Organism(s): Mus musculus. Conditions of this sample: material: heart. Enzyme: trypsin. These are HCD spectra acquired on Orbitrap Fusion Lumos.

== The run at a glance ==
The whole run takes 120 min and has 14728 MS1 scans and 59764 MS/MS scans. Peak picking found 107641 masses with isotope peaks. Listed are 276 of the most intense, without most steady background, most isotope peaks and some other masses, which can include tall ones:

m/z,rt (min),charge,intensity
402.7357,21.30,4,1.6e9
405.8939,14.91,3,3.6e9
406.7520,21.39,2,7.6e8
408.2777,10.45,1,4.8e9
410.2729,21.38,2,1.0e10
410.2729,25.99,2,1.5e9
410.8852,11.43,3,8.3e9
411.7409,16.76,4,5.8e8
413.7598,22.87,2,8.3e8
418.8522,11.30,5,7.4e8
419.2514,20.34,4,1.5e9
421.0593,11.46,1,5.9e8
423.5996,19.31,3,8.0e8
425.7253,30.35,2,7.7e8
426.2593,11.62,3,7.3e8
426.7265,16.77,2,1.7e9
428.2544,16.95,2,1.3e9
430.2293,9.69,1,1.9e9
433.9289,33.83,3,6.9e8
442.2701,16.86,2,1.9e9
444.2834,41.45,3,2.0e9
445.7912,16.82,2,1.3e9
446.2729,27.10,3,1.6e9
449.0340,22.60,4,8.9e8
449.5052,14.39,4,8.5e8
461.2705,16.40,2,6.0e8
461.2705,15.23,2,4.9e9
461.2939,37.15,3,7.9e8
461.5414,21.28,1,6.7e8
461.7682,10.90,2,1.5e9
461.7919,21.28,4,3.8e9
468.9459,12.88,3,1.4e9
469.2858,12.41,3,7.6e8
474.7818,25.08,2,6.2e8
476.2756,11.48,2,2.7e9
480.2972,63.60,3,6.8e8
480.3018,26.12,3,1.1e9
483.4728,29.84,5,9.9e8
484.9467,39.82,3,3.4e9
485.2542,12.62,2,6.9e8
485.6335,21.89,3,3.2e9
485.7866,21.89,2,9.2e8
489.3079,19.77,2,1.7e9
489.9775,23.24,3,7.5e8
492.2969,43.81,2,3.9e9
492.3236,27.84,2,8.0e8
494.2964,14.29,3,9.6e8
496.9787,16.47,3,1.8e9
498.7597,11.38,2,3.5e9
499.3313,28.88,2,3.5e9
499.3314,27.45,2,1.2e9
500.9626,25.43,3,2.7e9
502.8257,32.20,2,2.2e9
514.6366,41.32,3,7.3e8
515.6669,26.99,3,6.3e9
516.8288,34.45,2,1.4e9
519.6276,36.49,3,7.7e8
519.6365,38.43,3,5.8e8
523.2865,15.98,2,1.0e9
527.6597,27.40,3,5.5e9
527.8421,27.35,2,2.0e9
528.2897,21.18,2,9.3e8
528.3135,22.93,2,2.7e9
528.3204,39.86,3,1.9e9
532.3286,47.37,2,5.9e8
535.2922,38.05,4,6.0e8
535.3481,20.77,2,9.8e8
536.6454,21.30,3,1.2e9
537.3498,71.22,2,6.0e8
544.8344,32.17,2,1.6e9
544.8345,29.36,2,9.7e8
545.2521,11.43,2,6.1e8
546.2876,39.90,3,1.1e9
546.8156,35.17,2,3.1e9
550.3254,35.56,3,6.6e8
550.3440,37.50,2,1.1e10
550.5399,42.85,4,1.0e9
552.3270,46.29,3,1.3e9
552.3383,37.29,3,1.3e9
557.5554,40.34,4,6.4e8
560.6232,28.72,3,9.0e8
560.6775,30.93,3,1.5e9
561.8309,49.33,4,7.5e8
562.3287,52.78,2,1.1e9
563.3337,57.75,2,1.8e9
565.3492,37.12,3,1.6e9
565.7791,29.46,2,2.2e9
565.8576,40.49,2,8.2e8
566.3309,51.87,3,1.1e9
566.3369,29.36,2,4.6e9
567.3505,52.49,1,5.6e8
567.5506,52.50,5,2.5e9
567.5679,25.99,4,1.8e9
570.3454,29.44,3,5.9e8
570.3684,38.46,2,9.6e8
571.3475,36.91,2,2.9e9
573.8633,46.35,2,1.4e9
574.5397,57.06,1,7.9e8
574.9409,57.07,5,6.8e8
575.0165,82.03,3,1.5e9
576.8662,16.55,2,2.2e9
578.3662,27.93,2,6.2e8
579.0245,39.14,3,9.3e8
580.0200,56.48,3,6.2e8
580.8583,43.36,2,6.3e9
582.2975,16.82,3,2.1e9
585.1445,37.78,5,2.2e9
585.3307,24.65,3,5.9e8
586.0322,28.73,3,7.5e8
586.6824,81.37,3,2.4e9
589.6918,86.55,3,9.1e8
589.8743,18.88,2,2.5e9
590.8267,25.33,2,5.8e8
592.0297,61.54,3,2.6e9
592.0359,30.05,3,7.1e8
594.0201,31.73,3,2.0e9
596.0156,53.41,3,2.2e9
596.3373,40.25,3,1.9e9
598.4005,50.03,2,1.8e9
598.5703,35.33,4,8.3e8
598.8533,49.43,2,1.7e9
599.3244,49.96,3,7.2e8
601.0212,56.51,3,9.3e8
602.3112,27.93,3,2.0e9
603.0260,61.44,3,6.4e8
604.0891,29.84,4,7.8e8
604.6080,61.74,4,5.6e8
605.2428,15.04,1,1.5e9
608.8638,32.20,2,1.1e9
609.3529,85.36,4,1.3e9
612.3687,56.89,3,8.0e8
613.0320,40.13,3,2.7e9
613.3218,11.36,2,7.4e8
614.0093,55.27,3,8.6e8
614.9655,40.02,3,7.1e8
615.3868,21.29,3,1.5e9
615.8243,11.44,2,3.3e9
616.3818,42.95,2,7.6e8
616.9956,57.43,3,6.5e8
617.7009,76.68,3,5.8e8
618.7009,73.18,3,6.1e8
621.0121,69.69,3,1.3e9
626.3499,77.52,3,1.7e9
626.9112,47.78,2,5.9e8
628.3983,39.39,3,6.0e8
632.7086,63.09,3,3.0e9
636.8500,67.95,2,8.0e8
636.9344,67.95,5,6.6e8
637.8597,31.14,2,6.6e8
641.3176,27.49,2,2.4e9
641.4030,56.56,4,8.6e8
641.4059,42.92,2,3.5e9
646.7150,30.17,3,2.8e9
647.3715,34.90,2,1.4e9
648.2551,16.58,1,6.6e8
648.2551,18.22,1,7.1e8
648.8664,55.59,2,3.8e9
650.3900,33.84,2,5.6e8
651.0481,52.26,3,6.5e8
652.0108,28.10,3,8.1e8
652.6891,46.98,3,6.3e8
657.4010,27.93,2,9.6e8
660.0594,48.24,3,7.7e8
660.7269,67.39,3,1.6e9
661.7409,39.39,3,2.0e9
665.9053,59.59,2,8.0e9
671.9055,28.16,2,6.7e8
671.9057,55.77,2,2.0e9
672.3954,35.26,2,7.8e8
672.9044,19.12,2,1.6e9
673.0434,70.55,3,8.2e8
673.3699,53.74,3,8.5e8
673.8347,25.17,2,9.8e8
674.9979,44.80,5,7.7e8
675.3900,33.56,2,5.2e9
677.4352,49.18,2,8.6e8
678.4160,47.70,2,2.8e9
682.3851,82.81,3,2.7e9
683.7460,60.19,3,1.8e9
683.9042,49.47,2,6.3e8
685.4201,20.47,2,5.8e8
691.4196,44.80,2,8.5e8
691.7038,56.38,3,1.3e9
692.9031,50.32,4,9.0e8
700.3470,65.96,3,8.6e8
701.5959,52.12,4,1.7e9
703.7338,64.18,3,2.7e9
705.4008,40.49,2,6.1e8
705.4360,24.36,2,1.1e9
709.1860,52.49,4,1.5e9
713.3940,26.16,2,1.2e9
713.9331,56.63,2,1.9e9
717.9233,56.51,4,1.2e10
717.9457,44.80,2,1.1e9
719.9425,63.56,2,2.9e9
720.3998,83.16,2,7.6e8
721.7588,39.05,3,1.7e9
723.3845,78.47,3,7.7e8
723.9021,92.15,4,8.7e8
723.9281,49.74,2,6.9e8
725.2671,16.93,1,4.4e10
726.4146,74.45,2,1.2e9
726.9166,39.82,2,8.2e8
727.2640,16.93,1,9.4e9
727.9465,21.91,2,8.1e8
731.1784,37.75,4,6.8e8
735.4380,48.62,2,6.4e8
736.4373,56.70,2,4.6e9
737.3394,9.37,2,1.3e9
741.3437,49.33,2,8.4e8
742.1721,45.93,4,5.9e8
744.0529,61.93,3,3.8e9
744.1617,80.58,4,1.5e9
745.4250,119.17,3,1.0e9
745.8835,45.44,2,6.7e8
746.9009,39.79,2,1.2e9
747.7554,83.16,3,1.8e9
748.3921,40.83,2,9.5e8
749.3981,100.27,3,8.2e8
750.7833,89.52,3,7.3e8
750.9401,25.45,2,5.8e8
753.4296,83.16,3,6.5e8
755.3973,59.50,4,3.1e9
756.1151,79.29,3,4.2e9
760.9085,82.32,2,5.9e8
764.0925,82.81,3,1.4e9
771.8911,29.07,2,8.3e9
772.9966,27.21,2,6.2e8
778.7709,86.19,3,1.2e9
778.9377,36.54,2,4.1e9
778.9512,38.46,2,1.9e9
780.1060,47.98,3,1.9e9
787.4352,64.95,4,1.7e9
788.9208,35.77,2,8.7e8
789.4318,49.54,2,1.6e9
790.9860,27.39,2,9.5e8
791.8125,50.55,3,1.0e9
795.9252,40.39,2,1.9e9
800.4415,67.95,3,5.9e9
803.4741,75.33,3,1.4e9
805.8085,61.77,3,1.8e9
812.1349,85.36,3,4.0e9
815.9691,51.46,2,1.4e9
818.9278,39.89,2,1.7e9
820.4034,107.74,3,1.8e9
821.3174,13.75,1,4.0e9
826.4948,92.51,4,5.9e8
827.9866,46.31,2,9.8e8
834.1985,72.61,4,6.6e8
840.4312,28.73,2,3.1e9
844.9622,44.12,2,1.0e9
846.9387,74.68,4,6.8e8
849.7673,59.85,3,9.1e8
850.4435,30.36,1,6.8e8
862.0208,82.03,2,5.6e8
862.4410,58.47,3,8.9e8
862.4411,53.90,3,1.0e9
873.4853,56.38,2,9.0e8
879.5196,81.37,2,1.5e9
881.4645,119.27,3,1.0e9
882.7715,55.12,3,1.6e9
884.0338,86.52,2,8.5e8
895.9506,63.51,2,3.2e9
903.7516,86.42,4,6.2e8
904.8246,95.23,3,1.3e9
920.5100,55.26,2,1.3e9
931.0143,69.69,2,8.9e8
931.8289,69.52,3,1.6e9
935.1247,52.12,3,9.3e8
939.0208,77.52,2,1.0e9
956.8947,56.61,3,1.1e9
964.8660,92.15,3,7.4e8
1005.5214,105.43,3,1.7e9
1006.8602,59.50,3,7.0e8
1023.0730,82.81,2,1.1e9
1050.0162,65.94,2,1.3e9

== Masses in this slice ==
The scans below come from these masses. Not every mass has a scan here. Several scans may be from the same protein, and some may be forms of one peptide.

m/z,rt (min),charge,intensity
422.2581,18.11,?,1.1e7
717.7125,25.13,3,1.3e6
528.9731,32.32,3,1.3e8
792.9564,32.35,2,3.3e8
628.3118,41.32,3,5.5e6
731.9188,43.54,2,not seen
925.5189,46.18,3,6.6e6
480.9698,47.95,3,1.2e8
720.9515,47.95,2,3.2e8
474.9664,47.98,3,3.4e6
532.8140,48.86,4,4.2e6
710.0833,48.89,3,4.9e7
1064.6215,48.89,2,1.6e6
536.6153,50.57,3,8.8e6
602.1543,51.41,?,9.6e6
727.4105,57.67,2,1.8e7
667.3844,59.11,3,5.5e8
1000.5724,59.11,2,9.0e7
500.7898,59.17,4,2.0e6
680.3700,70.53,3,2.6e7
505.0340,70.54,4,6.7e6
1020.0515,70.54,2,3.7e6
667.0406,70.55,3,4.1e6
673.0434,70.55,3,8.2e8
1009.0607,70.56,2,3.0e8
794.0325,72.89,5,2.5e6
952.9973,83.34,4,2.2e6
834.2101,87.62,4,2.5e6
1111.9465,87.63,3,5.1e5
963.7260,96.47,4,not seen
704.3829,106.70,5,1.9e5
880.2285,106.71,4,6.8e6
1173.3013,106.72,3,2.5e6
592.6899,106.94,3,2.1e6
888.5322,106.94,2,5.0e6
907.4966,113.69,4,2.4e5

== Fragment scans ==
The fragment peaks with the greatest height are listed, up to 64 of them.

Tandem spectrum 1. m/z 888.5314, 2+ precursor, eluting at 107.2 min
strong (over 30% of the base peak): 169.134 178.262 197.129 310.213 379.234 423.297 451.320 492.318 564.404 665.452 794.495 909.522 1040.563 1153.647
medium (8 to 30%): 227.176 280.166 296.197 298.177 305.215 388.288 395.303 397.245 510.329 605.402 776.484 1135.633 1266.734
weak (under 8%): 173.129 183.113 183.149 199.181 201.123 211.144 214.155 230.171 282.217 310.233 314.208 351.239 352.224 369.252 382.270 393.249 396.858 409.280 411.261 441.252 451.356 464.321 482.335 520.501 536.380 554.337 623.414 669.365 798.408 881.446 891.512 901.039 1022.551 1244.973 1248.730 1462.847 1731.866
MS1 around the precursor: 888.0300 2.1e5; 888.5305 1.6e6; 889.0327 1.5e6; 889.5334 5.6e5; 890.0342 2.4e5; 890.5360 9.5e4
Peptide: ISLPVILMDETLK[TMTpro]
Estimated probability: 0.99
Alternatives: -
Identified fragments:
* 169.134 = internal PV-CO
* 173.129 = a2
* 183.113 = b2-H2O
* 183.149 = internal LP-CO
* 197.129 = internal PV
* 199.181 = internal IL-CO
* 201.123 = b2
* 211.144 = internal LP
* 227.176 = internal IL
* 280.166 = internal SLP-H2O
* 296.197 = b3-H2O
* 298.177 = internal SLP
* 305.215 = whole tag
* 310.213 = internal LPV
* 314.208 = b3
* 393.249 = b4-H2O
* 397.245 = internal SLPV
* 411.261 = b4
* 423.297 = internal LPVI
* 451.320 = y1
* 482.335 = a5
* 492.318 = b5-H2O
* 510.329 = b5
* 554.337 = internal PVILM
* 564.404 = y2
* 605.402 = b6-H2O
* 623.414 = b6
* 665.452 = y3
* 669.365 = internal PVILMD
* 776.484 = y4-H2O
* 794.495 = y4
* 891.512 = y5-H2O
* 909.522 = y5
* 1022.551 = y6-H2O
* 1040.563 = y6
* 1135.633 = y7-H2O
* 1153.647 = y7
* 1248.730 = y8-H2O
* 1266.734 = y8
* 1462.847 = y10

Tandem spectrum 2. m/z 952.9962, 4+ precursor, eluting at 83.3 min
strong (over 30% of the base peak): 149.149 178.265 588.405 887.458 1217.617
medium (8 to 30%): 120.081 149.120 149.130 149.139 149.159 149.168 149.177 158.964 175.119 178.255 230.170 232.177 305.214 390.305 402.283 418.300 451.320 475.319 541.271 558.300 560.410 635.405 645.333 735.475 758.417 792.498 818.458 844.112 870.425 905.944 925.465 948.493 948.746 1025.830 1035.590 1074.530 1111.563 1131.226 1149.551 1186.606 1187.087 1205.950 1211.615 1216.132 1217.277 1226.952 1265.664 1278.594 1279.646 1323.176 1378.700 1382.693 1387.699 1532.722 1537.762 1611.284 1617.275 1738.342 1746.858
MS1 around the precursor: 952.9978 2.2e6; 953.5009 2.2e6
Peptide: [TMTpro]-IGIFGQDEDVTSK[TMTpro]AFTGREFDELSPSAQR
Estimated probability: 0.99
Alternatives: -
Identified fragments:
* 120.081 = imm F
* 175.119 = y1
* 305.214 = whole tag
* 390.305 = a1
* 418.300 = b1
* 475.319 = b2
* 541.271 = y5-NH3
* 558.300 = y5
* 560.410 = a3
* 588.405 = b3
* 645.333 = y6
* 735.475 = b4
* 758.417 = y7
* 792.498 = b5
* 844.112 = y20+++
* 870.425 = y15++
* 887.458 = y8
* 905.944 = y16++
* 925.465 = y22+++
* 948.493 = prec-H2O++++
* 948.746 = prec-NH3++++
* 1035.590 = b7
* 1074.530 = y26+++
* 1131.226 = y28+++
* 1149.551 = y10
* 1216.132 = y19++
* 1265.664 = y20++
* 1278.594 = y11
* 1279.646 = b9
* 1323.176 = y21++
* 1378.700 = b10
* 1387.699 = y22++
* 1537.762 = y25++
* 1611.284 = y26++

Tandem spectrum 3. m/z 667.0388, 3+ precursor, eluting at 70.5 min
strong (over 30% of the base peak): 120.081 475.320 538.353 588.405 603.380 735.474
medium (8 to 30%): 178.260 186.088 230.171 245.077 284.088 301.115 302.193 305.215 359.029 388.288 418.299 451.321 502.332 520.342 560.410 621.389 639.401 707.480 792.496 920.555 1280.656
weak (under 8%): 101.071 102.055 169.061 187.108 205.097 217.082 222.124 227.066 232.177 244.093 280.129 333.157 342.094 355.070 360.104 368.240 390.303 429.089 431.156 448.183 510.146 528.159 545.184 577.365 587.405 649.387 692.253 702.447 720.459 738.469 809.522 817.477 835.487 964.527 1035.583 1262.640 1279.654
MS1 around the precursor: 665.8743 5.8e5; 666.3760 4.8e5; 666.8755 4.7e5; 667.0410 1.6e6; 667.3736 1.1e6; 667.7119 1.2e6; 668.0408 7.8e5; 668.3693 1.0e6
Peptide: [TMTpro]-IGIFGQDED[Dehydrated]VTSK[TMTpro]
Estimated probability: 0.30
Alternatives: [TMTpro]-IGIFGQDEDVT[Dehydrated]SK[TMTpro] [0.25]; [TMTpro]-IGIFGQDEDVTS[Dehydrated]K[TMTpro] [0.10]
The doubt is over which residue is modified.
Identified fragments, taking the likeliest candidate:
* 101.071 = imm Q
* 102.055 = imm E
* 120.081 = imm F
* 186.088 = internal GQ
* 205.097 = internal FG
* 217.082 = internal DE-CO
* 227.066 = internal ED[Dehydrated]
* 244.093 = internal QD
* 245.077 = internal DE
* 301.115 = internal GQD
* 305.215 = whole tag
* 333.157 = internal FGQ
* 342.094 = internal DED[Dehydrated]
* 390.303 = a1
* 418.299 = b1
* 448.183 = internal FGQD
* 451.321 = y1
* 475.320 = b2
* 520.342 = y2-H2O
* 538.353 = y2
* 560.410 = a3
* 588.405 = b3
* 621.389 = y3-H2O
* 639.401 = y3
* 707.480 = a4
* 720.459 = y4-H2O
* 735.474 = b4
* 738.469 = y4
* 792.496 = b5
* 817.477 = y5-H2O
* 835.487 = y5
* 920.555 = b6
* 964.527 = y6
* 1035.583 = b7

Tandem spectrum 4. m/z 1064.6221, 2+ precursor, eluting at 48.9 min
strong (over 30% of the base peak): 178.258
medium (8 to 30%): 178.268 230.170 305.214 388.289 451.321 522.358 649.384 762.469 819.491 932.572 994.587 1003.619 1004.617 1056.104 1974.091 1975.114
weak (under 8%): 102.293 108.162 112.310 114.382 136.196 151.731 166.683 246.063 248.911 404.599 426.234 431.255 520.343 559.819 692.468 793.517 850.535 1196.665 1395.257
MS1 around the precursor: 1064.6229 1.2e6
Peptide: K[TMTpro]SEIGIAMGSGTAVAK[TMTpro]
Estimated probability: 0.95
Alternatives: -
Identified fragments:
* 305.214 = whole tag
* 451.321 = y1
* 520.343 = b2
* 522.358 = y2
* 649.384 = b3
* 692.468 = y4
* 762.469 = b4
* 793.517 = y5
* 819.491 = b5
* 850.535 = y6
* 932.572 = b6
* 994.587 = y8
* 1003.619 = b7
* 1056.104 = prec-NH3++
* 1196.665 = y10

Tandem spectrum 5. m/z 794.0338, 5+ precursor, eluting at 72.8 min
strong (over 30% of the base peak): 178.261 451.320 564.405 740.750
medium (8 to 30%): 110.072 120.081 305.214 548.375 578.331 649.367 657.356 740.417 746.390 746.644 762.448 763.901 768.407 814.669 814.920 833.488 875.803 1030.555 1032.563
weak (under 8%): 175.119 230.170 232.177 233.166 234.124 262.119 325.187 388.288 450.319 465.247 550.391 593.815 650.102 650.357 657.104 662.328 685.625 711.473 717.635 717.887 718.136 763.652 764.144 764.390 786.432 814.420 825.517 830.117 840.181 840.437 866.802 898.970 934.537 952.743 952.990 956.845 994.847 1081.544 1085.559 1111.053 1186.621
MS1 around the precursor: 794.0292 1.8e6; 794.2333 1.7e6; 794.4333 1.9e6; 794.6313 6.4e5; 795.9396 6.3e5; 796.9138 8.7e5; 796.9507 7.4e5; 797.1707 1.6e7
Peptide: [TMTpro]-C[Carbamidomethyl]LALATHDNPLK[TMTpro]REEMHLEDSANFIK[TMTpro] via the M+1 peak
Estimated probability: 0.98
Alternatives: -
Identified fragments:
* 110.072 = imm H
* 120.081 = imm F
* 234.124 = internal NF-CO
* 262.119 = internal NF
* 305.214 = whole tag
* 325.187 = internal NPL
* 451.320 = y1
* 465.247 = b1
* 564.405 = y2
* 578.331 = b2
* 593.815 = b8++
* 649.367 = b3
* 711.473 = y3
* 762.448 = b4
* 786.432 = b15+++
* 825.517 = y4
* 830.117 = b16+++
* 833.488 = b5
* 875.803 = b17+++
* 934.537 = b6
* 994.847 = b20+++
* 1085.559 = b23+++
* 1186.621 = b8

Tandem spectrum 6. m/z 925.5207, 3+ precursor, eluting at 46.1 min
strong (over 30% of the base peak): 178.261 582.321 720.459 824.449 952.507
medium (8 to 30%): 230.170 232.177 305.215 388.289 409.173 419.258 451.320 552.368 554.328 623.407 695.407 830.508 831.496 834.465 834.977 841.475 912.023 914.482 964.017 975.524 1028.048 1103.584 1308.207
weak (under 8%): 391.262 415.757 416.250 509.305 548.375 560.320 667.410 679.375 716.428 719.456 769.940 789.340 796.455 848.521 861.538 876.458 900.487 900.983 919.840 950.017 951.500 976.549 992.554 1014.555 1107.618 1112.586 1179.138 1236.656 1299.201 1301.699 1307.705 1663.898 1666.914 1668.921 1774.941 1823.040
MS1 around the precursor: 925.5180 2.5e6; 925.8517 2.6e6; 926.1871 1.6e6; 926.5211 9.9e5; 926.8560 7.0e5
Peptide: [TMTpro]-NYLEQPGK[TMTpro]EC[Carbamidomethyl]VQPATK[TMTpro]
Estimated probability: 0.99
Alternatives: -
Identified fragments:
* 305.215 = whole tag
* 391.262 = a1
* 415.757 = y5-H2O++
* 416.250 = y5-NH3++
* 419.258 = b1
* 451.320 = y1
* 552.368 = y2
* 554.328 = a2
* 582.321 = b2
* 623.407 = y3
* 667.410 = a3
* 695.407 = b3
* 716.428 = internal PGK[TMTpro]E
* 720.459 = y4
* 769.940 = b8++
* 796.455 = a4
* 824.449 = b4
* 830.508 = y5-H2O
* 831.496 = y5-NH3
* 834.465 = b9++
* 848.521 = y5
* 876.458 = internal PGK[TMTpro]EC[Carbamidomethyl]
* 912.023 = y11++
* 914.482 = b10++
* 919.840 = prec-NH3+++
* 952.507 = b5
* 964.017 = b11++
* 975.524 = internal PGK[TMTpro]EC[Carbamidomethyl]V
* 1028.048 = b12++
* 1103.584 = b14-NH3++
* 1107.618 = y7
* 1236.656 = y8
* 1823.040 = y11

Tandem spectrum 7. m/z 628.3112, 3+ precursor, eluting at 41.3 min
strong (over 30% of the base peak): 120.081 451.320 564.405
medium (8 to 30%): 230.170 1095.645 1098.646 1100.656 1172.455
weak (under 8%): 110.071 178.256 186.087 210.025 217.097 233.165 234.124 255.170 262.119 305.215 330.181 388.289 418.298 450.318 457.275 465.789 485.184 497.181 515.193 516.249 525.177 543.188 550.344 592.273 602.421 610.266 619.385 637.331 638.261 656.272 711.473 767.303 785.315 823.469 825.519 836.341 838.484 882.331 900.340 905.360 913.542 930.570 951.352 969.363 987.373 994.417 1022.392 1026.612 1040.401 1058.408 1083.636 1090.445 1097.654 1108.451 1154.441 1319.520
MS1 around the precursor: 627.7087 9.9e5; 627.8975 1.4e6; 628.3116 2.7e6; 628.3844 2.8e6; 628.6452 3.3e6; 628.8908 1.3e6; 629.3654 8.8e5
Peptide: EEM[Oxidation]HLEDSANFIK[TMTpro]
Estimated probability: 0.80
Alternatives: EEMH[Oxidation]LEDSANFIK[TMTpro] [0.20]
The doubt is over which residue is modified.
Identified fragments, taking the likeliest candidate:
* 110.071 = imm H
* 120.081 = imm F
* 186.087 = internal AN
* 234.124 = internal NF-CO
* 262.119 = internal NF
* 305.215 = whole tag
* 451.320 = y1
* 485.184 = b8-H2O++
* 515.193 = a4
* 525.177 = b4-H2O
* 543.188 = b4
* 564.405 = y2
* 592.273 = b5-CH4SO
* 638.261 = b5-H2O
* 656.272 = b5
* 711.473 = y3
* 767.303 = b6-H2O
* 785.315 = b6
* 825.519 = y4
* 836.341 = b7-CH4SO
* 882.331 = b7-H2O
* 900.340 = b7
* 969.363 = b8-H2O
* 987.373 = b8
* 994.417 = b9-CH4SO
* 1040.401 = b9-H2O
* 1058.408 = b9
* 1108.451 = b10-CH4SO
* 1154.441 = b10-H2O
* 1172.455 = b10
* 1319.520 = b11

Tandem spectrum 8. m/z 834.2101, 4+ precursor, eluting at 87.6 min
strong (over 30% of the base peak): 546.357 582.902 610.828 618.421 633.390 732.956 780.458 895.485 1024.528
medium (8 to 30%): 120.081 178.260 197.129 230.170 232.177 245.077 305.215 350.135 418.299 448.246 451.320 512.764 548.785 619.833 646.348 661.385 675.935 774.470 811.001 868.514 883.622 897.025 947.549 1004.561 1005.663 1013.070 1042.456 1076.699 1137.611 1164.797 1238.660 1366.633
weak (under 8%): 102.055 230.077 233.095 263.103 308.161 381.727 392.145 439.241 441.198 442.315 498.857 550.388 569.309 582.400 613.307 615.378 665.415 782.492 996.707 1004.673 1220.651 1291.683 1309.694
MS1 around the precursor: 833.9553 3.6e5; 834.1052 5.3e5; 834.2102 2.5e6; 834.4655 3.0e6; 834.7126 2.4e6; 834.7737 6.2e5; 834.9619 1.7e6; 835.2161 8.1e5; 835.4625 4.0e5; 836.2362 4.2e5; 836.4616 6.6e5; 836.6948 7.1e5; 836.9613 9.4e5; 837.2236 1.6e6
Peptide: [TMTpro]-LQSFDEITAMTGDGVNDAPALK[TMTpro]K[TMTpro]
Estimated probability: 0.99
Alternatives: -
Identified fragments:
* 102.055 = imm E
* 120.081 = imm F
* 230.077 = internal ND
* 233.095 = internal MT
* 245.077 = internal DE
* 263.103 = internal FD
* 305.215 = whole tag
* 350.135 = internal SFD
* 392.145 = internal FDE
* 418.299 = b1
* 442.315 = y2++
* 451.320 = y1
* 498.857 = y3++
* 546.357 = b2
* 582.902 = y5++
* 615.378 = b3-H2O
* 618.421 = y6++
* 633.390 = b3
* 675.935 = y7++
* 732.956 = y8++
* 780.458 = b4
* 782.492 = y9++
* 811.001 = y10++
* 868.514 = y11++
* 883.622 = y2
* 895.485 = b5
* 897.025 = y12++
* 947.549 = y13++
* 996.707 = y3
* 1004.561 = y14-NH3++
* 1013.070 = y14++
* 1024.528 = b6
* 1137.611 = b7
* 1164.797 = y5
* 1220.651 = b8-H2O
* 1238.660 = b8
* 1291.683 = b9-H2O
* 1309.694 = b9

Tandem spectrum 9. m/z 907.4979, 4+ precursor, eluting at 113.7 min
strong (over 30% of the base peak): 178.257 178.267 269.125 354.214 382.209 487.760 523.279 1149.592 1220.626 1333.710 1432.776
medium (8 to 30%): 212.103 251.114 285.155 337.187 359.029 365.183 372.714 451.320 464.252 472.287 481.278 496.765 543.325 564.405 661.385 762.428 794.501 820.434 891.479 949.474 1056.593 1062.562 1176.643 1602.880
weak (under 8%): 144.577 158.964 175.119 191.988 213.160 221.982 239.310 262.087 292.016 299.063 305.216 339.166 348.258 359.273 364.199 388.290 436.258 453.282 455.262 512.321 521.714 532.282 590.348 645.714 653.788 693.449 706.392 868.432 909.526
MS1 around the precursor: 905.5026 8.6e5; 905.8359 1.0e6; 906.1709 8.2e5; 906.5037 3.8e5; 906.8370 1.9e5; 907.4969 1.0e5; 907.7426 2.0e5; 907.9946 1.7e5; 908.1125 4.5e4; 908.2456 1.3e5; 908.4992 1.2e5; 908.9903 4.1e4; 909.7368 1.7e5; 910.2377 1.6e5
Peptide: [TMTpro]-VGEATETALTC[Carbamidomethyl]LVEK[TMTpro]M[Oxidation]NVFDTELK[TMTpro]
Estimated probability: 0.90
Alternatives: -
Identified fragments:
* 305.216 = whole tag
* 451.320 = y1
* 455.262 = y5++
* 564.405 = y2
* 590.348 = b3
* 661.385 = b4
* 693.449 = y3
* 762.428 = b5
* 794.501 = y4
* 891.479 = b6
* 909.526 = y5
* 1056.593 = y6
* 1176.643 = b9

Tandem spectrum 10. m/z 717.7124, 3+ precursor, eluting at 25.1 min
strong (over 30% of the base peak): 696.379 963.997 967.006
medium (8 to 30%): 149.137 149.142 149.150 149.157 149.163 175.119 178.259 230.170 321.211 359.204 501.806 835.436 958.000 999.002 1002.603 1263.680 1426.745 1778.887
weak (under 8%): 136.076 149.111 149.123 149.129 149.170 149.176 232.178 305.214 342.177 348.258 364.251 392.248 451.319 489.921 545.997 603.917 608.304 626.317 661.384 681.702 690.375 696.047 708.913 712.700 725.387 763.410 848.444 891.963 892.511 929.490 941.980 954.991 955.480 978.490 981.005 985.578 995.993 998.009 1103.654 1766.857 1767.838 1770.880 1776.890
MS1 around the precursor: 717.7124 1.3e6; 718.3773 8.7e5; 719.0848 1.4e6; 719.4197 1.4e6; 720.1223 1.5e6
Peptide: [TMTpro]-SM[Oxidation]SVYC[Carbamidomethyl]TPNK[TMTpro]PSR
Estimated probability: 0.99
Alternatives: -
Identified fragments:
* 136.076 = imm Y
* 175.119 = y1
* 305.214 = whole tag
* 342.177 = y3-NH3
* 359.204 = y3
* 364.251 = a1
* 392.248 = b1
* 501.806 = y6++
* 608.304 = b3-H2O
* 626.317 = b3
* 661.384 = b4-CH4SO
* 696.379 = prec-CH4SO+++
* 725.387 = b4
* 763.410 = y10++
* 985.578 = y6-NH3
* 1002.603 = y6
* 1103.654 = y7
* 1263.680 = y8
* 1426.745 = y9

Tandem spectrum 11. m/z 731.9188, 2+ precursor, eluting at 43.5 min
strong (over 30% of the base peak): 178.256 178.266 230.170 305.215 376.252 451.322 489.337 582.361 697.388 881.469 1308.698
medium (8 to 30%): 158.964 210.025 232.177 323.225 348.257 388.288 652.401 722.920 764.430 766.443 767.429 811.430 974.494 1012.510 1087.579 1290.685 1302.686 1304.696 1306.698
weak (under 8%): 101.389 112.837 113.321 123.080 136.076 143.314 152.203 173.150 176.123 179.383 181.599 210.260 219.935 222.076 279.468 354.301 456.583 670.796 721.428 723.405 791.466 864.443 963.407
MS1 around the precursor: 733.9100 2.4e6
Peptide: [TMTpro]-AIYNN[Deamidated]MK[TMTpro]
Estimated probability: 0.99
Alternatives: -
Identified fragments:
* 136.076 = imm Y
* 305.215 = whole tag
* 348.257 = a1
* 376.252 = b1
* 451.322 = y1
* 489.337 = b2
* 582.361 = y2
* 652.401 = b3
* 697.388 = y3
* 723.405 = prec-NH3++
* 766.443 = b4
* 811.430 = y4
* 864.443 = b5-NH3
* 881.469 = b5
* 974.494 = y5
* 1012.510 = b6
* 1087.579 = y6

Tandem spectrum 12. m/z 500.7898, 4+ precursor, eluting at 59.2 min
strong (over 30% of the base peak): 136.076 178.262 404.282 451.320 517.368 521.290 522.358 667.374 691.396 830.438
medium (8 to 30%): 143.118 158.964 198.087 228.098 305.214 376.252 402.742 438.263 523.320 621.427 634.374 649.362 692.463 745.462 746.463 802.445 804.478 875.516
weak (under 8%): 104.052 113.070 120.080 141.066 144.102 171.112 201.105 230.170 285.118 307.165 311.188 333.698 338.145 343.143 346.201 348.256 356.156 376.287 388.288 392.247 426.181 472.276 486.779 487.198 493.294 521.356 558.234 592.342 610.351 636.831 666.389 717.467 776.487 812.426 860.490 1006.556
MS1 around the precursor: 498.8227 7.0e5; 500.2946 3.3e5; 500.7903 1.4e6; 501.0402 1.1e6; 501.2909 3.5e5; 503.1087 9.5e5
Against scan 4, this peptide measures about 128.10 Da lighter. The peaks in common include that scan's y1, y2 and y4. Shifted by that mass: that scan's b2 to 392.247 (b1 here), b3 to 521.290 (b2 here), b4 to 634.374 (b3 here), b5 to 691.396 (b4 here), b6 to 804.478 (b5 here).
Peptide: [TMTpro]-SEIGIAMGSGTAVAK[TMTpro]
Estimated probability: 0.99
Alternatives: -
Identified fragments:
* 104.052 = imm M
* 305.214 = whole tag
* 392.247 = b1
* 451.320 = y1
* 493.294 = a2
* 521.290 = b2
* 522.358 = y2
* 621.427 = y3
* 634.374 = b3
* 691.396 = b4
* 692.463 = y4
* 776.487 = y5-NH3
* 804.478 = b5
* 875.516 = b6
* 1006.556 = b7

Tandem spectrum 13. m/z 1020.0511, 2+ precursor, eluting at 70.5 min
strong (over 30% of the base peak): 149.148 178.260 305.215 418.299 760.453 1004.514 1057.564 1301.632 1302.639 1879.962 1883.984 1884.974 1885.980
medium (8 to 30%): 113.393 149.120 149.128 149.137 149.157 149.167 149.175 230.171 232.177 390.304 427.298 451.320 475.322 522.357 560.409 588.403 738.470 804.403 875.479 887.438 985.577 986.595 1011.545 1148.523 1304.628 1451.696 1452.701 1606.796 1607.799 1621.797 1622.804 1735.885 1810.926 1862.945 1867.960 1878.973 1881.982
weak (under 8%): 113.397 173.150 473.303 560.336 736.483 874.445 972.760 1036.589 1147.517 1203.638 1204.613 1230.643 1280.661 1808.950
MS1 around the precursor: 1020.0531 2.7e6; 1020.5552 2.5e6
Compared with scan 2, the neutral mass is about 1769.87 Da lighter. The peaks in common include that scan's b1, b2 and b3.
Peptide: [TMTpro]-IGIFGQDEDVTSK[TMTpro] with a sodium ion in place of a proton (+21.982 Da); the site is not settled
Estimated probability: 0.90
Alternatives: -
Identified fragments:
* 305.215 = whole tag
* 390.304 = a1
* 418.299 = b1
* 451.320 = y1
* 475.322 = b2
* 560.409 = a3
* 588.403 = b3
* 738.470 = y4
* 875.479 = y5
* 1004.514 = y6
* 1011.545 = prec-NH3++
* 1301.632 = b9
* 1302.639 = b9 13C
* 1304.628 = y9
* 1451.696 = y10
* 1452.701 = y10 13C
* 1621.797 = y12
* 1622.804 = y12 13C

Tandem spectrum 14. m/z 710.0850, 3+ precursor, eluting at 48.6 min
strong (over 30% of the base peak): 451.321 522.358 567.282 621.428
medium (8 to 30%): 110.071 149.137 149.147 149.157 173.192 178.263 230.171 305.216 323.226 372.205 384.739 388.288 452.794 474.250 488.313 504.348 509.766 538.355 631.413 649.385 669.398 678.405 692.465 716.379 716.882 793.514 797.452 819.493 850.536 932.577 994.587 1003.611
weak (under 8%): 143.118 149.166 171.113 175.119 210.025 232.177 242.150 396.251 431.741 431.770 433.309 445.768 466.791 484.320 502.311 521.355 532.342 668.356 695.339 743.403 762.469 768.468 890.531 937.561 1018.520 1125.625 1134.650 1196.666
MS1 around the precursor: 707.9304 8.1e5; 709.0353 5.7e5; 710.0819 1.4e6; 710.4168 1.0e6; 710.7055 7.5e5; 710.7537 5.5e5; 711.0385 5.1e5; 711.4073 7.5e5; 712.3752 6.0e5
Same neutral mass as scan 4, in a different charge state and at about the same time. The peaks in common include that scan's b7, y1, y2, y4, y5, y6, y8 and y10.
Peptide: K[TMTpro]SEIGIAMGSGTAVAK[TMTpro]
Estimated probability: 0.80
Alternatives: [TMTpro]-KSEIGIAMGSGTAVAK[TMTpro] [0.15]
The doubt is over which residue is modified.
Identified fragments, taking the likeliest candidate:
* 143.118 = internal IG-CO
* 171.113 = internal IG
* 242.150 = internal GIA
* 305.216 = whole tag
* 433.309 = y1-H2O
* 451.321 = y1
* 466.791 = b6++
* 502.311 = b7++
* 504.348 = y2-H2O
* 522.358 = y2
* 621.428 = y3
* 649.385 = b3
* 692.465 = y4
* 762.469 = b4
* 793.514 = y5
* 819.493 = b5
* 850.536 = y6
* 932.577 = b6
* 937.561 = y7
* 994.587 = y8
* 1003.611 = b7
* 1125.625 = y9
* 1134.650 = b8
* 1196.666 = y10

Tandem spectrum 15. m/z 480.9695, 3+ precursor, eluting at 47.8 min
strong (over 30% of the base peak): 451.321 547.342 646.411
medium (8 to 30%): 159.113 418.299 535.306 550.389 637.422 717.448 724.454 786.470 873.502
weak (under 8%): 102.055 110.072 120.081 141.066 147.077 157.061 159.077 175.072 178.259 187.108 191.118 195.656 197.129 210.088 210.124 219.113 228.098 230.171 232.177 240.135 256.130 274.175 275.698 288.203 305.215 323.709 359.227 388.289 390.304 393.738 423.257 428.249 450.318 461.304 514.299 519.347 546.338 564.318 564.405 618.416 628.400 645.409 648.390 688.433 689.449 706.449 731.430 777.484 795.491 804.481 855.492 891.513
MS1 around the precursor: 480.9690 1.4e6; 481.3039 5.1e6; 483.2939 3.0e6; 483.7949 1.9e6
Peptide: [TMTpro]-IEVASSVK[TMTpro]
Estimated probability: 0.99
Alternatives: -
Identified fragments:
* 102.055 = imm E
* 141.066 = internal AS-H2O
* 147.077 = internal SS-CO
* 157.061 = internal SS-H2O
* 159.077 = internal AS
* 159.113 = internal SV-CO
* 175.072 = internal SS
* 187.108 = internal SV
* 275.698 = y2++
* 305.215 = whole tag
* 390.304 = a1
* 418.299 = b1
* 451.321 = y1
* 519.347 = a2
* 547.342 = b2
* 550.389 = y2
* 618.416 = a3
* 628.400 = b3-H2O
* 637.422 = y3
* 646.411 = b3
* 689.449 = a4
* 706.449 = y4-H2O
* 717.448 = b4
* 724.454 = y4
* 777.484 = y5-H2O
* 786.470 = b5-H2O
* 795.491 = y5
* 804.481 = b5
* 873.502 = b6-H2O
* 891.513 = b6

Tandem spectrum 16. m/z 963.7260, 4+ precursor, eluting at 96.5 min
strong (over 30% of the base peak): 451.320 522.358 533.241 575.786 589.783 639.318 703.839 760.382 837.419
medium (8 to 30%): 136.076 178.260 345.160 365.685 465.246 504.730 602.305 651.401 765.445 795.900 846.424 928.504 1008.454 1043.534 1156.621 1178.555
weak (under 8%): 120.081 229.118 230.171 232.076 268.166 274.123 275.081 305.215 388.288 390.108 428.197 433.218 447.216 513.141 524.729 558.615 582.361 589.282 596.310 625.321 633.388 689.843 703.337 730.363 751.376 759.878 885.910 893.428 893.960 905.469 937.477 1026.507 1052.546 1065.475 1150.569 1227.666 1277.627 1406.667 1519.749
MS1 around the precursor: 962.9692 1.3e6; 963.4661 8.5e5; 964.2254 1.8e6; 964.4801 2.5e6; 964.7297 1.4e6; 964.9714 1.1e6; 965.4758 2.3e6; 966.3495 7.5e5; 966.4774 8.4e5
Peptide: [TMTpro]-C[Carbamidomethyl]HQYDGLVELATIC[Carbamidomethyl]ALC[Carbamidomethyl]NDSALDYNEAK[TMTpro]
Estimated probability: 0.90
Alternatives: -
Identified fragments:
* 136.076 = imm Y
* 229.118 = internal VE
* 232.076 = internal C[Carbamidomethyl]A
* 274.123 = internal IC[Carbamidomethyl]
* 275.081 = internal C[Carbamidomethyl]N
* 305.215 = whole tag
* 345.160 = internal IC[Carbamidomethyl]A
* 365.685 = b3++
* 390.108 = internal C[Carbamidomethyl]ND
* 447.216 = b4++
* 451.320 = y1
* 465.246 = b1
* 504.730 = b5++
* 522.358 = y2
* 524.729 = b6-NH3++
* 533.241 = b6++
* 589.783 = b7++
* 602.305 = b2
* 633.388 = y3-H2O
* 639.318 = b8++
* 651.401 = y3
* 703.839 = b9++
* 730.363 = b3
* 751.376 = b10-H2O++
* 760.382 = b10++
* 765.445 = y4
* 795.900 = b11++
* 837.419 = b12-H2O++
* 846.424 = b12++
* 893.428 = b4
* 893.960 = b13-H2O++
* 928.504 = y5
* 1008.454 = b5
* 1026.507 = y6-NH3
* 1043.534 = y6
* 1065.475 = b6
* 1150.569 = a7
* 1156.621 = y7
* 1178.555 = b7
* 1227.666 = y8
* 1277.627 = b8
* 1406.667 = b9
* 1519.749 = b10

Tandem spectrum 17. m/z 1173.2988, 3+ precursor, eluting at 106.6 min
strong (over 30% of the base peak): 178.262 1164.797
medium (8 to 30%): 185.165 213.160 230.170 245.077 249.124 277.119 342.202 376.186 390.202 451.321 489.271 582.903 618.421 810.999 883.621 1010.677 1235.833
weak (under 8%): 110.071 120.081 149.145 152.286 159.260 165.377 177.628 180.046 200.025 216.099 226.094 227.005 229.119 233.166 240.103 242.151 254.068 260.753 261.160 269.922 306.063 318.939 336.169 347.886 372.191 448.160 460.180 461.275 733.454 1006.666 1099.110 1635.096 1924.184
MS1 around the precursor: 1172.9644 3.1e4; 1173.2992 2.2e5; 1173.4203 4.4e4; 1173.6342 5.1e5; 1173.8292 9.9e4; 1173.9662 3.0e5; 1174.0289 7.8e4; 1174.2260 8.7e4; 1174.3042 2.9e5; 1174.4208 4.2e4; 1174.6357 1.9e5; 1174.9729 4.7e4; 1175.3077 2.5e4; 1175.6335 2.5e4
Compared with scan 8, this peptide measures about 184.06 Da heavier. Shared peaks include scan 8's y1, y2, y5, y5++, y6++ and y10++.
Peptide: IVEFLQSFDEITAMTGDGVNDAPALK[TMTpro]K[TMTpro]
Estimated probability: 0.90
Alternatives: -
Identified fragments:
* 120.081 = imm F
* 185.165 = a2
* 213.160 = b2
* 216.099 = internal QS
* 229.119 = internal VE
* 233.166 = internal FL-CO
* 242.151 = internal LQ
* 245.077 = internal DE
* 249.124 = internal EF-CO
* 261.160 = internal FL
* 277.119 = internal EF
* 342.202 = b3
* 372.191 = internal EFL-H2O
* 376.186 = internal VEF
* 390.202 = internal EFL
* 451.321 = y1
* 461.275 = a4
* 489.271 = b4
* 582.903 = y5++
* 618.421 = y6++
* 810.999 = y10++
* 883.621 = y2
* 1099.110 = y16++
* 1164.797 = y5
* 1235.833 = y6

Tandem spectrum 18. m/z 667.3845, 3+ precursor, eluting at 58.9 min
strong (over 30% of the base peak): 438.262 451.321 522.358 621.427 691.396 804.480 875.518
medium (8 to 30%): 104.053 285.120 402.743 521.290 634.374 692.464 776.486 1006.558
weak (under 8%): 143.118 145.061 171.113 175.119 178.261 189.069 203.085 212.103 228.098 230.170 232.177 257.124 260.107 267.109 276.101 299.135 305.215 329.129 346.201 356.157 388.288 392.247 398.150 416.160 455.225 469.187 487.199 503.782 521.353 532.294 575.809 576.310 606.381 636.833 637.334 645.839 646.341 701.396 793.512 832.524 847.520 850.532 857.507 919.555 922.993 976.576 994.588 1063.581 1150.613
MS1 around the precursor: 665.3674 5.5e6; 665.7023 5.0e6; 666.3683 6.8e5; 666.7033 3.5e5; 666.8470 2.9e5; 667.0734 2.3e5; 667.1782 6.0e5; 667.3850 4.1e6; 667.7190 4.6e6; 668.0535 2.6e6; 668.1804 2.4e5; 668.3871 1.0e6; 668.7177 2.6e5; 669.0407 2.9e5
The same neutral mass as scan 12, at another charge and at about the same time. Recurring here: that scan's b4, b5, b6, b7, y1, y2, y3 and y4.
Peptide: [TMTpro]-SEIGIAMGSGTAVAK[TMTpro]
Estimated probability: 0.99
Alternatives: -
Identified fragments:
* 104.053 = imm M
* 143.118 = internal IG-CO
* 145.061 = internal GS
* 171.113 = internal IG
* 189.069 = internal MG
* 203.085 = internal AM
* 260.107 = internal AMG
* 276.101 = internal MGS
* 305.215 = whole tag
* 392.247 = b1
* 451.321 = y1
* 521.290 = b2
* 522.358 = y2
* 606.381 = a3
* 621.427 = y3
* 634.374 = b3
* 691.396 = b4
* 692.464 = y4
* 776.486 = y5-NH3
* 793.512 = y5
* 804.480 = b5
* 832.524 = y6-H2O
* 847.520 = a6
* 850.532 = y6
* 857.507 = b6-H2O
* 875.518 = b6
* 919.555 = y7-H2O
* 976.576 = y8-H2O
* 994.588 = y8
* 1006.558 = b7
* 1063.581 = b8
* 1150.613 = b9

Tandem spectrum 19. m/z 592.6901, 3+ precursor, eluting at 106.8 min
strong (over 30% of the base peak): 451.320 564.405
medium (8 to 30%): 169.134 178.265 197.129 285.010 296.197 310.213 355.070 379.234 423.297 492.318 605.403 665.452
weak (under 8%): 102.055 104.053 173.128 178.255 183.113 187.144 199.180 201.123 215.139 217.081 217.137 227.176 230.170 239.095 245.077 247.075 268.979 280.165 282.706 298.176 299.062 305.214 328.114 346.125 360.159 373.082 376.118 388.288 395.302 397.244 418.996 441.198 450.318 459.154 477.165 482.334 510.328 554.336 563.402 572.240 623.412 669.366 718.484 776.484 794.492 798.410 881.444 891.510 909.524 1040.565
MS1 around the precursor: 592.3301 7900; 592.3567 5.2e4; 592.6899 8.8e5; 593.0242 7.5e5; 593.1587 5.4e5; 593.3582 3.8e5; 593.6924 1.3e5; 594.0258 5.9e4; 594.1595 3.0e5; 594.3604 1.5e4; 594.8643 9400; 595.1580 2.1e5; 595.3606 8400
Same neutral mass as scan 1, at another charge and at about the same time. Recurring here: that scan's b5, b6, y1, y2, y3, y4, y5 and y6.
Peptide: ISLPVILMDETLK[TMTpro]
Estimated probability: 0.99
Alternatives: -
Identified fragments:
* 102.055 = imm E
* 104.053 = imm M
* 169.134 = internal PV-CO
* 173.128 = a2
* 183.113 = b2-H2O
* 187.144 = internal TL-CO
* 197.129 = internal PV
* 199.180 = internal IL-CO
* 201.123 = b2
* 215.139 = internal TL
* 217.081 = internal DE-CO
* 227.176 = internal IL
* 245.077 = internal DE
* 247.075 = internal MD
* 280.165 = internal SLP-H2O
* 282.706 = y2++
* 296.197 = b3-H2O
* 298.176 = internal SLP
* 305.214 = whole tag
* 310.213 = internal LPV
* 328.114 = internal DET-H2O
* 346.125 = internal DET
* 360.159 = internal LMD
* 376.118 = internal MDE
* 397.244 = internal SLPV
* 423.297 = internal LPVI
* 451.320 = y1
* 477.165 = internal MDET
* 482.334 = a5
* 492.318 = b5-H2O
* 510.328 = b5
* 554.336 = internal PVILM
* 564.405 = y2
* 605.403 = b6-H2O
* 623.412 = b6
* 665.452 = y3
* 669.366 = internal PVILMD
* 718.484 = b7-H2O
* 776.484 = y4-H2O
* 794.492 = y4
* 891.510 = y5-H2O
* 909.524 = y5
* 1040.565 = y6

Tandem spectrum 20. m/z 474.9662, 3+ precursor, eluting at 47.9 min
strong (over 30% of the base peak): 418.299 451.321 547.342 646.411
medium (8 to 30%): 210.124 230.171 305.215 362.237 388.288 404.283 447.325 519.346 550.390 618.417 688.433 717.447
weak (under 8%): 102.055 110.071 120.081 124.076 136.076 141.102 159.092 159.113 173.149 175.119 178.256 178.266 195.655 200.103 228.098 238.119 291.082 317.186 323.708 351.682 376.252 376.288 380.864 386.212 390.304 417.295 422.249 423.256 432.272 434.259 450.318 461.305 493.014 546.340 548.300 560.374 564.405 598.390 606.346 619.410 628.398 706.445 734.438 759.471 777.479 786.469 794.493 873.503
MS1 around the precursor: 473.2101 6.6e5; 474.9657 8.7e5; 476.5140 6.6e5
Against scan 15, the neutral mass is about 18.01 Da lighter. The peaks in common include scan 15's b1, b2, b3, b4, y1 and y2. Shifted by that mass: scan 15's b6 to 873.503, y3 to 619.410, y4 to 706.445, y5 to 777.479.
Peptide: [TMTpro]-IEVASS[Dehydrated]VK[TMTpro]
Estimated probability: 0.75
Alternatives: [TMTpro]-IEVAS[Dehydrated]SVK[TMTpro] [0.10]
The doubt is over which residue is modified.
Identified fragments, taking the likeliest candidate:
* 102.055 = imm E
* 228.098 = internal ASS[Dehydrated]
* 305.215 = whole tag
* 390.304 = a1
* 418.299 = b1
* 451.321 = y1
* 519.346 = a2
* 547.342 = b2
* 550.390 = y2
* 618.417 = a3
* 619.410 = y3
* 628.398 = b3-H2O
* 646.411 = b3
* 688.433 = y4-H2O
* 706.445 = y4
* 717.447 = b4
* 759.471 = y5-H2O
* 777.479 = y5
* 786.469 = b5-H2O
* 873.503 = b6

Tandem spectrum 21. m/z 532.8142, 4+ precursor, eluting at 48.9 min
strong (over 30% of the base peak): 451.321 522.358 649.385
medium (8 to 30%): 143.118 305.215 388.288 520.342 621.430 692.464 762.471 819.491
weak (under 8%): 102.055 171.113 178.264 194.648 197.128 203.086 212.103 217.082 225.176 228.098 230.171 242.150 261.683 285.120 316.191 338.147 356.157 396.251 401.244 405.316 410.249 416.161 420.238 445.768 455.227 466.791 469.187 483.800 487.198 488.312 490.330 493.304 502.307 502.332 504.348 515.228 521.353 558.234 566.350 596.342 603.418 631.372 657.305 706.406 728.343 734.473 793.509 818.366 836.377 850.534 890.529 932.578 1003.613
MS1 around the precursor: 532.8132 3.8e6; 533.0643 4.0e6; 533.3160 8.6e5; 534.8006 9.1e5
Same neutral mass as scan 4, at another charge and at about the same time. The peaks in common include scan 4's b5, b6, b7, y1, y2, y4, y5 and y6.
Peptide: K[TMTpro]SEIGIAMGSGTAVAK[TMTpro]
Estimated probability: 0.95
Alternatives: -
Identified fragments:
* 102.055 = imm E
* 143.118 = internal IG-CO
* 171.113 = internal IG
* 203.086 = internal AM
* 217.082 = internal SE
* 242.150 = internal GIA
* 261.683 = y2++
* 305.215 = whole tag
* 316.191 = b3-H2O++
* 401.244 = b5-H2O++
* 405.316 = a1
* 410.249 = b5++
* 451.321 = y1
* 466.791 = b6++
* 493.304 = b7-H2O++
* 502.307 = b7++
* 502.332 = b2-H2O
* 504.348 = y2-H2O
* 520.342 = b2
* 522.358 = y2
* 596.342 = b9++
* 603.418 = y3-H2O
* 621.430 = y3
* 631.372 = b3-H2O
* 649.385 = b3
* 692.464 = y4
* 734.473 = a4
* 762.471 = b4
* 793.509 = y5
* 819.491 = b5
* 850.534 = y6
* 932.578 = b6
* 1003.613 = b7

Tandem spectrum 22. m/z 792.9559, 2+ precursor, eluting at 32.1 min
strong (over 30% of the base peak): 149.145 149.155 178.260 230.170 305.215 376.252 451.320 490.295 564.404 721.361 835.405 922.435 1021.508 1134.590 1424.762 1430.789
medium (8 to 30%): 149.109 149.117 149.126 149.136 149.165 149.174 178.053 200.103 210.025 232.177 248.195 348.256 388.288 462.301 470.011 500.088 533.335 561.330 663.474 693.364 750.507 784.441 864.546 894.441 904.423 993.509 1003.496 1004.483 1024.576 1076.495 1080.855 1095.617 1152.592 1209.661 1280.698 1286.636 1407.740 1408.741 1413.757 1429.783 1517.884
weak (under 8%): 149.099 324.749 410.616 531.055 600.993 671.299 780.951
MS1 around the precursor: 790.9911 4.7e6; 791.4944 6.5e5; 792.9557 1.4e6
Peptide: [TMTpro]-ANAC[Carbamidomethyl]NSVIK[TMTpro]
Estimated probability: 0.99
Alternatives: -
Identified fragments:
* 305.215 = whole tag
* 348.256 = a1
* 376.252 = b1
* 451.320 = y1
* 462.301 = a2
* 490.295 = b2
* 533.335 = a3
* 561.330 = b3
* 564.404 = y2
* 663.474 = y3
* 693.364 = a4
* 721.361 = b4
* 750.507 = y4
* 784.441 = prec-NH3++
* 835.405 = b5
* 864.546 = y5
* 894.441 = a6
* 904.423 = b6-H2O
* 922.435 = b6
* 993.509 = a7
* 1003.496 = b7-H2O
* 1004.483 = b7-NH3
* 1021.508 = b7
* 1024.576 = y6
* 1095.617 = y7
* 1134.590 = b8
* 1209.661 = y8

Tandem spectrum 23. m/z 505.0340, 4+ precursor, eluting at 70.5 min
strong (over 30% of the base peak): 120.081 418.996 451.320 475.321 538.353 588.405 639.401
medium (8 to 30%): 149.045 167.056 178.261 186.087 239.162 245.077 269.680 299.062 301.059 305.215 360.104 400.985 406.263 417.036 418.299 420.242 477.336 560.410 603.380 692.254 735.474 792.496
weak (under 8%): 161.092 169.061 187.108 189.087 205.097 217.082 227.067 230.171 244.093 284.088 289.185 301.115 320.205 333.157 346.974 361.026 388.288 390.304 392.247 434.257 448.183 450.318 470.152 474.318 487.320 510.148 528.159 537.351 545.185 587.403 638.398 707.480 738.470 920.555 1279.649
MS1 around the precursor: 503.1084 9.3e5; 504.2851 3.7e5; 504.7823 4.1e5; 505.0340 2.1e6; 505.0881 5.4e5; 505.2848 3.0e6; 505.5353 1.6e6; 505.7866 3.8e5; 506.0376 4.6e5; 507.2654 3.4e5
Against scan 13, this peptide measures about 21.98 Da lighter. Shared peaks include scan 13's b1, b2, b3, y1 and y4. Moved by the same mass: that scan's b9 to 1279.649.
Peptide: [TMTpro]-IGIFGQDEDVTSK[TMTpro]
Estimated probability: 0.99
Alternatives: -
Identified fragments:
* 120.081 = imm F
* 161.092 = internal TS-CO
* 186.087 = internal GQ
* 189.087 = internal TS
* 205.097 = internal FG
* 217.082 = internal DE-CO
* 227.067 = internal DE-H2O
* 244.093 = internal QD
* 245.077 = internal DE
* 269.680 = y2++
* 301.115 = internal GQD
* 305.215 = whole tag
* 320.205 = y3++
* 333.157 = internal FGQ
* 360.104 = internal DED
* 390.304 = a1
* 418.299 = b1
* 448.183 = internal FGQD
* 451.320 = y1
* 475.321 = b2
* 538.353 = y2
* 560.410 = a3
* 588.405 = b3
* 639.401 = y3
* 707.480 = a4
* 735.474 = b4
* 738.470 = y4
* 792.496 = b5
* 920.555 = b6
* 1279.649 = b9

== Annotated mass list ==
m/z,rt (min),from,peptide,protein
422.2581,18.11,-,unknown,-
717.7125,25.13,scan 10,[TMTpro]-SM[Oxidation]SVYC[Carbamidomethyl]TPNK[TMTpro]PSR,Atp2a2
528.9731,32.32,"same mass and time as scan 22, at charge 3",[TMTpro]-ANAC[Carbamidomethyl]NSVIK[TMTpro],Atp2a2
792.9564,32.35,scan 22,[TMTpro]-ANAC[Carbamidomethyl]NSVIK[TMTpro],Atp2a2
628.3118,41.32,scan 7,EEM[Oxidation]HLEDSANFIK[TMTpro] (site uncertain),Atp2a2
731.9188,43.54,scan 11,[TMTpro]-AIYNN[Deamidated]MK[TMTpro],Atp2a2 (or a close relative)
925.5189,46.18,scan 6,[TMTpro]-NYLEQPGK[TMTpro]EC[Carbamidomethyl]VQPATK[TMTpro],Atp2a2
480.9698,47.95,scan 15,[TMTpro]-IEVASSVK[TMTpro],Atp2a2
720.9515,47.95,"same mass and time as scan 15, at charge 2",[TMTpro]-IEVASSVK[TMTpro],Atp2a2
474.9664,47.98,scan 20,[TMTpro]-IEVASS[Dehydrated]VK[TMTpro] (site uncertain),Atp2a2
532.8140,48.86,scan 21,K[TMTpro]SEIGIAMGSGTAVAK[TMTpro],Atp2a2
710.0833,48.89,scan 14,K[TMTpro]SEIGIAMGSGTAVAK[TMTpro] (site uncertain),Atp2a2
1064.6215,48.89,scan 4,K[TMTpro]SEIGIAMGSGTAVAK[TMTpro],Atp2a2
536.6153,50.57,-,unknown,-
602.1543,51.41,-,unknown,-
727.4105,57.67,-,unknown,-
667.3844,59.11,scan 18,[TMTpro]-SEIGIAMGSGTAVAK[TMTpro],Atp2a2
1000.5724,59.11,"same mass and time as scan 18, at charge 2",[TMTpro]-SEIGIAMGSGTAVAK[TMTpro],Atp2a2
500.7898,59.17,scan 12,[TMTpro]-SEIGIAMGSGTAVAK[TMTpro],Atp2a2
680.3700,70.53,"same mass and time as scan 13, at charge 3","[TMTpro]-IGIFGQDEDVTSK[TMTpro], carrying a sodium ion in place of a proton (+21.982 Da) at an undetermined site",Atp2a2
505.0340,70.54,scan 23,[TMTpro]-IGIFGQDEDVTSK[TMTpro],Atp2a2
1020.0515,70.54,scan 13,[TMTpro]-IGIFGQDEDVTSK[TMTpro] with a sodium ion in place of a proton (+21.982 Da); the site is not settled,Atp2a2
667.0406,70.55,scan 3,[TMTpro]-IGIFGQDED[Dehydrated]VTSK[TMTpro] (only a guess),"Atp2a2, if the peptide is right"
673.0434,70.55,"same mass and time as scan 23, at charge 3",[TMTpro]-IGIFGQDEDVTSK[TMTpro],Atp2a2
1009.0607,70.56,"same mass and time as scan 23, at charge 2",[TMTpro]-IGIFGQDEDVTSK[TMTpro],Atp2a2
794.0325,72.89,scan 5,[TMTpro]-C[Carbamidomethyl]LALATHDNPLK[TMTpro]REEMHLEDSANFIK[TMTpro] via the M+1 peak,Atp2a2
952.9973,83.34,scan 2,[TMTpro]-IGIFGQDEDVTSK[TMTpro]AFTGREFDELSPSAQR,Atp2a2
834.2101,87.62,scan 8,[TMTpro]-LQSFDEITAMTGDGVNDAPALK[TMTpro]K[TMTpro],Atp2a2
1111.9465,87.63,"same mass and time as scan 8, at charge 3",[TMTpro]-LQSFDEITAMTGDGVNDAPALK[TMTpro]K[TMTpro],Atp2a2
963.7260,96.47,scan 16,[TMTpro]-C[Carbamidomethyl]HQYDGLVELATIC[Carbamidomethyl]ALC[Carbamidomethyl]NDSALDYNEAK[TMTpro],Atp2a2
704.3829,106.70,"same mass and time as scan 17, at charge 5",IVEFLQSFDEITAMTGDGVNDAPALK[TMTpro]K[TMTpro],Atp2a2
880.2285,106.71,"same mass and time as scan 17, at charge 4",IVEFLQSFDEITAMTGDGVNDAPALK[TMTpro]K[TMTpro],Atp2a2
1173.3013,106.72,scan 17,IVEFLQSFDEITAMTGDGVNDAPALK[TMTpro]K[TMTpro],Atp2a2
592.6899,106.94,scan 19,ISLPVILMDETLK[TMTpro],Atp2a2
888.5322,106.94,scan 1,ISLPVILMDETLK[TMTpro],Atp2a2
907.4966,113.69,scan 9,[TMTpro]-VGEATETALTC[Carbamidomethyl]LVEK[TMTpro]M[Oxidation]NVFDTELK[TMTpro],Atp2a2

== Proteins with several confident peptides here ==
- Scans 1, 2, 4, 5, 6, 7, 8, 9, 10, 11, 12, 13, 14, 15, 16, 17, 18, 19, 20, 21, 22 and 23: 16 peptides of Sarcoplasmic/endoplasmic reticulum calcium ATPase 2 (Atp2a2, O55143). These scans cover residues 404-431, 437-460, 468-476, 493-505, 560-585, 604-611, 638-666, 686-727, 751-757, 972-984 and 989-1004 of its 1044 residues. 1 of the peptides could also come from a close relative. Scan 3 may belong here too.